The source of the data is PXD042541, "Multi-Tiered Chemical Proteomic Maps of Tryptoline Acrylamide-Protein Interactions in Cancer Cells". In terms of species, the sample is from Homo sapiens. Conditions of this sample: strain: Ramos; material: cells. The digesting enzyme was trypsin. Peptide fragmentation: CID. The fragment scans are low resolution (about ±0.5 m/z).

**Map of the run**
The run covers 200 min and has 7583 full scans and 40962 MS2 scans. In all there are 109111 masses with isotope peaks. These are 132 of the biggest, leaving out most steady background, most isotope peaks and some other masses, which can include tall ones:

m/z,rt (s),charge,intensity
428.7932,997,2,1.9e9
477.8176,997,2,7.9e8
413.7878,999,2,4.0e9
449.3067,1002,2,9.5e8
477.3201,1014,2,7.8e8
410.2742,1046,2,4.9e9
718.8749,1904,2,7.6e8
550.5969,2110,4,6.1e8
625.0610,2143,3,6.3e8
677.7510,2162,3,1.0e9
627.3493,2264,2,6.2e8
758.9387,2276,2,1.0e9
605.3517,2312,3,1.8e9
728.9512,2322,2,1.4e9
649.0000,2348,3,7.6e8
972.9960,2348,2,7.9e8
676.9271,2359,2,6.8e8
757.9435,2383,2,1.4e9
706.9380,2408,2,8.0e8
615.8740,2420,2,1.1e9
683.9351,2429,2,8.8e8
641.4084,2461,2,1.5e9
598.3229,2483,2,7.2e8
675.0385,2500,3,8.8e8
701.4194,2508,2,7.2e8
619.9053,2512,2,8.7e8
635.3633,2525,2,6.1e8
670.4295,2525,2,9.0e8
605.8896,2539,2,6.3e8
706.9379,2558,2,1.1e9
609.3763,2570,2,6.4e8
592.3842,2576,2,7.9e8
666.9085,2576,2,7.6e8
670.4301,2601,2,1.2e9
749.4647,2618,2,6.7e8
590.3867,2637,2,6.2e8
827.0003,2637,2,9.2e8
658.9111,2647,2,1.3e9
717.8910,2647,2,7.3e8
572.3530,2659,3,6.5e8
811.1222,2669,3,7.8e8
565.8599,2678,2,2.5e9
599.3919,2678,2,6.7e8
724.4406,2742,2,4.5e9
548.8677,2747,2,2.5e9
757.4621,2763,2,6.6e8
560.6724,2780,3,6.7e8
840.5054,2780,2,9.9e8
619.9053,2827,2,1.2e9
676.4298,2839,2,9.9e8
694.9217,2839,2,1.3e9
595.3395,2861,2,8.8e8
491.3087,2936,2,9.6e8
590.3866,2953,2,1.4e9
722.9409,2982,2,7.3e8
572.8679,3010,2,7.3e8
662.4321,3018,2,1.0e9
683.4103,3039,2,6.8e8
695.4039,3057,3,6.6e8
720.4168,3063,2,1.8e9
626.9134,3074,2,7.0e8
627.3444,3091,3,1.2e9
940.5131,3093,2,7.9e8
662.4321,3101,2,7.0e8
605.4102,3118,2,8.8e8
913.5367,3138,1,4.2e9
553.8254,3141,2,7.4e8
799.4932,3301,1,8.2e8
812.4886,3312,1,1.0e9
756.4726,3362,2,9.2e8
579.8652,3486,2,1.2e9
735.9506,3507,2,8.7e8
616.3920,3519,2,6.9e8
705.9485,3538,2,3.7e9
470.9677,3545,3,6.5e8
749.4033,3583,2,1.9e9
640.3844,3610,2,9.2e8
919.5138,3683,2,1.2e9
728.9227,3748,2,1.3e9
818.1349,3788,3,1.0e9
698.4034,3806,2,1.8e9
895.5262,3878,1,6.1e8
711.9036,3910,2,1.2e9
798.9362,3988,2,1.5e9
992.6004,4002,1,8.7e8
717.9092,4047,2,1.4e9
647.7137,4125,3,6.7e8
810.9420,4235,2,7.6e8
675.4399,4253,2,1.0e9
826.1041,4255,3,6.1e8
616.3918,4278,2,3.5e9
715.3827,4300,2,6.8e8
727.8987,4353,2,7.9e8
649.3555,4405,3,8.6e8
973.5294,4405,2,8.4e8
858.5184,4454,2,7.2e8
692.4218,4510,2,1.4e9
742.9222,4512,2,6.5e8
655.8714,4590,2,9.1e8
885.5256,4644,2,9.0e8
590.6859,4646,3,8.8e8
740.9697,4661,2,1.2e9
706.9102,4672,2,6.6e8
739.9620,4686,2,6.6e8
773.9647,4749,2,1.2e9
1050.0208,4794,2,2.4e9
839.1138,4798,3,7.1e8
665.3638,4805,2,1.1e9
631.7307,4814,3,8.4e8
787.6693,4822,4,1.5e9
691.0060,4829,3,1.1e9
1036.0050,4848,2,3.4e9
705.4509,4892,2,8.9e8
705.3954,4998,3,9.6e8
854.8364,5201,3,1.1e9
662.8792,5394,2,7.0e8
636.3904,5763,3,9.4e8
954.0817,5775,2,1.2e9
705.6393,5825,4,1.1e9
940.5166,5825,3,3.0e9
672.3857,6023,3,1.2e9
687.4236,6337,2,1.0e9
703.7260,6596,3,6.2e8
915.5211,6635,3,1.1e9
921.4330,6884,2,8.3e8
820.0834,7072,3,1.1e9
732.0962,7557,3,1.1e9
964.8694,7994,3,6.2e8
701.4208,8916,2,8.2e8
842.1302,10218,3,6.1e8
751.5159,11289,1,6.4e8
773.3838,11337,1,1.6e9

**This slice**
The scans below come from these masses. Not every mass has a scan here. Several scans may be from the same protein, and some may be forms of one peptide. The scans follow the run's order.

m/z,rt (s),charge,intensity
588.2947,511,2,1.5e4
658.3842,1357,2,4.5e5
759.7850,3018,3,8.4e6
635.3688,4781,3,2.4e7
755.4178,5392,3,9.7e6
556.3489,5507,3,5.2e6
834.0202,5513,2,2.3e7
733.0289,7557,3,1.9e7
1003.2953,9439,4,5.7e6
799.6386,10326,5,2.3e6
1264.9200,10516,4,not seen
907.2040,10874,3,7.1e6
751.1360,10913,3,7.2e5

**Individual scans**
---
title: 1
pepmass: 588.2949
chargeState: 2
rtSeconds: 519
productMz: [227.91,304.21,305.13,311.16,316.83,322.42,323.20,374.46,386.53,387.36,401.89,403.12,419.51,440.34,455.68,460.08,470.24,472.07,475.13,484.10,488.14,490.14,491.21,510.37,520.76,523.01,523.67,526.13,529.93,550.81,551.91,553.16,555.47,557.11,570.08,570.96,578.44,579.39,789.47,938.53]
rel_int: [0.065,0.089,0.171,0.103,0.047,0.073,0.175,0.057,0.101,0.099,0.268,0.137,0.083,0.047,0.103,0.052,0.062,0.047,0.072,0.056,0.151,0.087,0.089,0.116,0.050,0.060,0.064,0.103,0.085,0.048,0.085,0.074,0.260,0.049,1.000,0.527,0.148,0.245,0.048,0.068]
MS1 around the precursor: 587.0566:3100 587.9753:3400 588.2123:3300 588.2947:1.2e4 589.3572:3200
Annotation: nothing assigned
Sequence: no peptide assigned

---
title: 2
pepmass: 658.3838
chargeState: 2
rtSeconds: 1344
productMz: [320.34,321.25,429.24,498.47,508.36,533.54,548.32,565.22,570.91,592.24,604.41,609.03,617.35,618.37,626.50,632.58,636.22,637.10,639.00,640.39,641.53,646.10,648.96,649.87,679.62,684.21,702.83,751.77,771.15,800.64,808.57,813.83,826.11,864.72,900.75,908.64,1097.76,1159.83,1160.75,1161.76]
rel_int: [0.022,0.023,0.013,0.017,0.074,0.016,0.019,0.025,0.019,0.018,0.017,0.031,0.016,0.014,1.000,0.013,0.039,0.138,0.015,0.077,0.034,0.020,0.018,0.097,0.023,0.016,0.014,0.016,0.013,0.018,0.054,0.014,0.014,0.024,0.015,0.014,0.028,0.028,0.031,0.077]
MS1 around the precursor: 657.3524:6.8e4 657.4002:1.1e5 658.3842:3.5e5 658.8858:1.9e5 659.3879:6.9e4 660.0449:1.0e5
Annotation: 508.36: y2, 808.57: b5, 565.22: y3, 864.72: y6
Sequence: (tmtpro)-M(ox)PTTGK(tmtpro)G (0.55)
Protein: Isoform 4 of C-C motif chemokine 4-like (CCL4L1, Q8NHW4-4) (or a close relative), if the peptide is right

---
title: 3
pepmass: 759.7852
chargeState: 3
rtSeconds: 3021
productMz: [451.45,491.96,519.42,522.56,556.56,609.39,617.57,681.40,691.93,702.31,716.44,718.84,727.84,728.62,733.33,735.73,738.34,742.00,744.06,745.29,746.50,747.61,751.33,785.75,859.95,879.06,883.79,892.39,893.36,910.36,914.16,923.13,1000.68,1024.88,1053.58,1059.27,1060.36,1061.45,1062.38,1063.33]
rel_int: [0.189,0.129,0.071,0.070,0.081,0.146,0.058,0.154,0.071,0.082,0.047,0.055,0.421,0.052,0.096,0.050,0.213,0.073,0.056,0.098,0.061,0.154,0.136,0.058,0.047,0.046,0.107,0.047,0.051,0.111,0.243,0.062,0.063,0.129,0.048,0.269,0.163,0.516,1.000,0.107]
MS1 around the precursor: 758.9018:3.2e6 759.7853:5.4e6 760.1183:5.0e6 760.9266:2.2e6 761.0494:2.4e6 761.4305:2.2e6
Annotation: 914.16: b10 2+ or y10-H2O 2+, 451.45: y1, 491.96: y3 2+, 883.79: y2, 702.31: y6 2+, 556.56: y4 2+, 519.42: b6 2+, 923.13: y10 2+, 617.57: b3
Sequence: (tmtpro)-QALEQYEEVK(tmtpro)K(tmtpro) (0.90)
Protein: Switch-associated protein 70 (SWAP70, Q9UH65)

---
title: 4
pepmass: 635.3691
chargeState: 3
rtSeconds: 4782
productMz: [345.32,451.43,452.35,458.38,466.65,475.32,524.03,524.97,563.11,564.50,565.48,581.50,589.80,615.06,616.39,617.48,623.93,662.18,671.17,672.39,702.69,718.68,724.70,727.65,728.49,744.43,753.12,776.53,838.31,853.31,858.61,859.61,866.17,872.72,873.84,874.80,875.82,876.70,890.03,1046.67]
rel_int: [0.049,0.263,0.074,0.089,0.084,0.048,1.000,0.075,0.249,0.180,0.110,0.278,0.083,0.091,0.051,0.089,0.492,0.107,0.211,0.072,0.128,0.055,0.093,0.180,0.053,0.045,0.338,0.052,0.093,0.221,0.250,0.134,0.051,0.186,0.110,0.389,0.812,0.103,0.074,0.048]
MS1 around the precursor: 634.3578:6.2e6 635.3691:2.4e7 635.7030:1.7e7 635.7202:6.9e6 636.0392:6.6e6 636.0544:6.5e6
Annotation: 524.03: b6 2+, 451.43: y1, 858.61: y4, 671.17: b8 2+, 727.65: y3 or b9 2+, 564.50: y2, 859.61: y4 13C, 662.18: b8-H2O 2+, 466.65: b5 2+, 589.80: b7 2+, 452.35: y1 13C, 718.68: b9-H2O 2+, 345.32: b3 2+, 1046.67: b6
Sequence: (tmtpro)-VRELEDMYLK(tmtpro) (0.99)
Protein: Switch-associated protein 70 (SWAP70, Q9UH65)

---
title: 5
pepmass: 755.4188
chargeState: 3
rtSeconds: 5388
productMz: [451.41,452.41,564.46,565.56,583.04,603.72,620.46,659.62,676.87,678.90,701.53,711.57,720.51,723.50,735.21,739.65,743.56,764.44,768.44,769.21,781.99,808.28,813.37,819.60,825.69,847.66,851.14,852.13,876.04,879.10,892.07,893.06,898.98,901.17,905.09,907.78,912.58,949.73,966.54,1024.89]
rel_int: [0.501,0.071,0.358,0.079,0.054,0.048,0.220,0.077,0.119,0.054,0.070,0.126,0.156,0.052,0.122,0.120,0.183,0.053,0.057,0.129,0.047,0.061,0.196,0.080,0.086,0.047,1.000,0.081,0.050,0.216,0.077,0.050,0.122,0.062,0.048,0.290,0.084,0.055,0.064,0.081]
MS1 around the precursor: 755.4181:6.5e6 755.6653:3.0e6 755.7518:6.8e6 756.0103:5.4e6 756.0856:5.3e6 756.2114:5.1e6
Annotation: 851.14: b14 2+, 451.41: y1, 564.46: y2, 907.78: b15 2+, 620.46: b10 2+, 720.51: b12 2+, 711.57: y3, 676.87: b11 2+, 825.69: y4, 912.58: y5, 565.56: y2 13C, 452.41: y1 13C, 966.54: b7, 768.44: b13-H2O 2+, 583.04: b9-H2O 2+, 764.44: b5
Sequence: (tmtpro)-AASETTTSEGLSNFLK(tmtpro) (0.90)
Protein: KAT8 regulatory NSL complex subunit 1 (KANSL1, Q7Z3B3)

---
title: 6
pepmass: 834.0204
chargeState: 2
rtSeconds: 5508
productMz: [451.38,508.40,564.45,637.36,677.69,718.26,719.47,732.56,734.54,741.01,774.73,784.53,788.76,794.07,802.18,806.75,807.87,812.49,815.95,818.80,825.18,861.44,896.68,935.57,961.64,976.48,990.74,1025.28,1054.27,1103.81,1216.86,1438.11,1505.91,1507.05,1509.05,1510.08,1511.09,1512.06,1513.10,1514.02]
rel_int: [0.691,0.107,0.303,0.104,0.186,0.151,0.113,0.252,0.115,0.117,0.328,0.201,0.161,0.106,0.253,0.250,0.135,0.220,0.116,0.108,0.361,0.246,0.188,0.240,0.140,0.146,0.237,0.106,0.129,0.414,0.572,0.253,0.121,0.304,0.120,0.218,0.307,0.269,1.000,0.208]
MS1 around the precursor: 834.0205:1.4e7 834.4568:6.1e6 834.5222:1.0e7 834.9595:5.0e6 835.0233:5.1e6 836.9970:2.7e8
Annotation: 451.38: y1, 1216.86: b8, 1103.81: b7, 825.18: precursor-H2O 2+, 564.45: y2, 732.56: b4, 806.75: y4, 861.44: b5, 935.57: y5, 990.74: b6, 784.53: y8 2+, 677.69: y3, 807.87: y4 13C, 741.01: y7 2+
Sequence: (ac)-GSLK(tmtpro)EELLK(tmtpro) (0.99)
Protein: Switch-associated protein 70 (SWAP70, Q9UH65)

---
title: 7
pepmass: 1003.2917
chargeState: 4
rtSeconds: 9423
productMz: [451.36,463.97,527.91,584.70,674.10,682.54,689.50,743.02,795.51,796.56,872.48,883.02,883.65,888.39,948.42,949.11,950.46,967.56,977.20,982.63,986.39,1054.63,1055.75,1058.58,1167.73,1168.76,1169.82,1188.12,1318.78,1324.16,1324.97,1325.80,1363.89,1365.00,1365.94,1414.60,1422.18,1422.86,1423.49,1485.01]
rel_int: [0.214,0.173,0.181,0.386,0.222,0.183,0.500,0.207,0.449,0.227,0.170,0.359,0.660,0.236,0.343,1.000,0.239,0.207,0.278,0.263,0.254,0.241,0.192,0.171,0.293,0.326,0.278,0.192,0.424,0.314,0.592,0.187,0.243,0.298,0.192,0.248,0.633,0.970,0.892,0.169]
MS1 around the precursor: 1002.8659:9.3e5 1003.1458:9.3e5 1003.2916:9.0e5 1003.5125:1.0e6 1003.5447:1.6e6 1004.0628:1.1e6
Annotation: 1422.18: y19 2+, 795.51: b4, 1318.78: b18-H2O 2+, 1324.16: y17 2+, 1365.00: y18-H2O 2+, 1167.73: b7, 986.39: y20 3+, 1363.89: b9, 1054.63: b6, 796.56: b4 13C, 451.36: y1, 1055.75: b6 13C, 682.54: b3, 527.91: b6 2+, 463.97: b5 2+, 872.48: y4
Sequence: (tmtpro)-VDYIMQLPVPM(ox)DAALN(deam)K(tmtpro)EELLEYEEK(tmtpro) (0.65)
Protein: Ubiquitin carboxyl-terminal hydrolase 5 (USP5, P45974), if the peptide is right

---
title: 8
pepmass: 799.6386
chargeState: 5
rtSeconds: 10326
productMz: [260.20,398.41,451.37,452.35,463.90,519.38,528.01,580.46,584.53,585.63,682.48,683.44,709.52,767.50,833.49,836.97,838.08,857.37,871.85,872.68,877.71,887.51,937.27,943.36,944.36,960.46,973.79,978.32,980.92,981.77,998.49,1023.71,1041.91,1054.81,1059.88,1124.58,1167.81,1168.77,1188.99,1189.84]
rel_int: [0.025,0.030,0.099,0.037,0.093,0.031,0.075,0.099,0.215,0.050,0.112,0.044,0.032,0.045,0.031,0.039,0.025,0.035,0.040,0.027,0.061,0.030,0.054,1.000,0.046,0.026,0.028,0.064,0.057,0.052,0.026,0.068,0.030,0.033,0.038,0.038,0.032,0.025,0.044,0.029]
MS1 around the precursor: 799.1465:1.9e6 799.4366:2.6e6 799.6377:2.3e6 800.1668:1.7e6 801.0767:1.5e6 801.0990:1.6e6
Annotation: 584.53: b7 2+, 682.48: b3, 451.37: y1, 580.46: y2, 463.90: b5 2+, 683.44: b3 13C, 452.35: y1 13C, 1054.81: b6, 1167.81: b7, 709.52: y3, 519.38: b2, 1168.77: b7 13C
Sequence: (tmtpro)-VDYIMQLPVPMDAALNK(tmtpro)EELLEYEEK(tmtpro) as its M+1 isotope (0.90)
Protein: Ubiquitin carboxyl-terminal hydrolase 5 (USP5, P45974)

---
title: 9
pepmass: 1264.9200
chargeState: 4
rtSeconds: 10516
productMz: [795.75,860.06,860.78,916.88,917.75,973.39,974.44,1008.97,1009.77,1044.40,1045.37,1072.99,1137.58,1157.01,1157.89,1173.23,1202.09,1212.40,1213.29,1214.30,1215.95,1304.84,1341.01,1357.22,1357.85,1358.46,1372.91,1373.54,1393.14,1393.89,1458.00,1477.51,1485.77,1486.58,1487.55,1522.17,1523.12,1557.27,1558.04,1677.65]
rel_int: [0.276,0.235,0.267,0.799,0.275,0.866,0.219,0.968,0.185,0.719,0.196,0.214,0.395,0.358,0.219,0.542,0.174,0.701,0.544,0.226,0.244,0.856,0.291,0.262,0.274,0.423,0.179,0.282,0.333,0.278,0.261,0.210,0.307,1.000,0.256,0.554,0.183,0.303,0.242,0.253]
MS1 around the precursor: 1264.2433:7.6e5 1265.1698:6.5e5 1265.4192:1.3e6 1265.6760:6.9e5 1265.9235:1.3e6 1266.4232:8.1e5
Annotation: 973.39: b12 2+, 916.88: b11 2+, 1044.40: b14 2+ or y8-H2O, 1137.58: b16 2+, 1393.14: y22 2+, 1485.77: y24 2+, 795.75: b9 2+, 1357.22: y21 2+, 1458.00: b8-NH3, 860.06: b10 2+, 1072.99: b15 2+
Sequence: (tmtpro)-LK(tmtpro)PALETLDELLAAGEAGTFDVAVVDADK(tmtpro)ENC(cam)SAYYER (0.60)
Protein: Catechol O-methyltransferase domain-containing protein 1 (COMTD1, Q86VU5), if the peptide is right

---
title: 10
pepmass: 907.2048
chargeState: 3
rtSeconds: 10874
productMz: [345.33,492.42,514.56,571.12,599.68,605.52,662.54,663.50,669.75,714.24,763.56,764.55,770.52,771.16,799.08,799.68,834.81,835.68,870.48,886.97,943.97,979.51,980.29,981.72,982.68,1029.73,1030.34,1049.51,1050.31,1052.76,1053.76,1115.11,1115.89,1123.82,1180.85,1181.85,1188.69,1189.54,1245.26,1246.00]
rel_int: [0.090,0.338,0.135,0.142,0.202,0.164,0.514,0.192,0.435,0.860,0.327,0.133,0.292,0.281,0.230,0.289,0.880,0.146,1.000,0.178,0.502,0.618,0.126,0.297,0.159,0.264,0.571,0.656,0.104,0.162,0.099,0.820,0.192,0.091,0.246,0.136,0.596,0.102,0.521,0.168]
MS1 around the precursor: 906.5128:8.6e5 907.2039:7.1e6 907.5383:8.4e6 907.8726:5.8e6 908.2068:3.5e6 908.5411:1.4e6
Annotation: 870.48: b17 2+, 834.81: b16 2+, 714.24: b13 2+, 1115.11: b22 2+, 1049.51: b21-H2O 2+, 979.51: b19 2+, 662.54: y6, 943.97: b18 2+, 492.42: y4, 763.56: y7, 981.72: y9, 770.52: b14 2+, 1029.73: b20 2+, 1180.85: y12, 799.08: b15 2+, 599.68: b10 2+, 663.50: y6 13C, 605.52: y5, 1052.76: y10, 982.68: y9 13C, 571.12: b9 2+, 1181.85: y12 13C, 514.56: b8 2+, 764.55: y7 13C, 1053.76: y10 13C, 1123.82: y11, 345.33: y3
Sequence: (tmtpro)-LSVPAALALGSAALGAAFATGLFLGR (0.90)
Protein: Catechol O-methyltransferase domain-containing protein 1 (COMTD1, Q86VU5)

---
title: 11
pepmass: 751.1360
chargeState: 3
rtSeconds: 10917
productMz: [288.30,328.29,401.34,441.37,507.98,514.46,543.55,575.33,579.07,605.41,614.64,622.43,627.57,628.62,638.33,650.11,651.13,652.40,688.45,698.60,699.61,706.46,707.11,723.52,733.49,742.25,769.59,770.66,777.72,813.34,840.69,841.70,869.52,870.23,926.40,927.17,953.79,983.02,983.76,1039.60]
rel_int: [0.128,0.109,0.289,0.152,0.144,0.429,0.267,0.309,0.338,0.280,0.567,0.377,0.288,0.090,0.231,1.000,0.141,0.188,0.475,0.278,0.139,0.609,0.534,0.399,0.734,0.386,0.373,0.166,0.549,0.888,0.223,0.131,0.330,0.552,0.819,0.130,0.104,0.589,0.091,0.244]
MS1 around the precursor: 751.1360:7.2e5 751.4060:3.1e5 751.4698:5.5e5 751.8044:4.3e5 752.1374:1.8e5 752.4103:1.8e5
Annotation: 650.11: b13 2+, 813.34: b17 2+, 926.40: b19 2+, 706.46: b14 2+, 983.02: b20 2+, 614.64: b12 2+, 777.72: b16 2+, 514.46: y4, 742.25: b15 2+, 769.59: y7, 579.07: b11 2+, 869.52: b18 2+, 401.34: y3, 627.57: y5, 605.41: b12-H2O 2+, 698.60: y6, 543.55: b10 2+, 1039.60: b21 2+, 840.69: y8, 770.66: y7 13C, 507.98: b9 2+, 699.61: y6 13C, 841.70: y8 13C, 288.30: y2, 953.79: y9, 628.62: y5 13C
Sequence: (tmtpro)-AGPAALSAAAAAALAAALLLLR (0.90)
Protein: Isoform 3 of Protein HTATIP2 (HTATIP2, Q9BUP3-3)

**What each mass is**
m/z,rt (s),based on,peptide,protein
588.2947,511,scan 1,unknown,-
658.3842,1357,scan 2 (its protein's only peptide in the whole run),(tmtpro)-M(ox)PTTGK(tmtpro)G (uncertain),"CCL4L1 (or a close relative), if the peptide is right (rests on one peptide)"
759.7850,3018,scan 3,(tmtpro)-QALEQYEEVK(tmtpro)K(tmtpro),SWAP70
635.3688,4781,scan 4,(tmtpro)-VRELEDMYLK(tmtpro),SWAP70
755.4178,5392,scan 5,(tmtpro)-AASETTTSEGLSNFLK(tmtpro),KANSL1
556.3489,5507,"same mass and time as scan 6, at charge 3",(ac)-GSLK(tmtpro)EELLK(tmtpro),SWAP70
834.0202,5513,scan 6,(ac)-GSLK(tmtpro)EELLK(tmtpro),SWAP70
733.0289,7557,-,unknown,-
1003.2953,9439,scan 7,(tmtpro)-VDYIMQLPVPM(ox)DAALN(deam)K(tmtpro)EELLEYEEK(tmtpro) (uncertain),"USP5, if the peptide is right"
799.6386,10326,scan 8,(tmtpro)-VDYIMQLPVPMDAALNK(tmtpro)EELLEYEEK(tmtpro) as its M+1 isotope,USP5
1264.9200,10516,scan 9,(tmtpro)-LK(tmtpro)PALETLDELLAAGEAGTFDVAVVDADK(tmtpro)ENC(cam)SAYYER (uncertain),"COMTD1, if the peptide is right"
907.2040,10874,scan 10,(tmtpro)-LSVPAALALGSAALGAAFATGLFLGR,COMTD1
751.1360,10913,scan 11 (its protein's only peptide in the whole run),(tmtpro)-AGPAALSAAAAAALAAALLLLR,HTATIP2 (rests on one peptide)

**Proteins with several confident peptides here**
- Scans 3, 4 and 6: 3 peptides of Switch-associated protein 70 (SWAP70, Q9UH65). These scans cover residues 2-10, 419-428 and 512-522 of its 585 residues.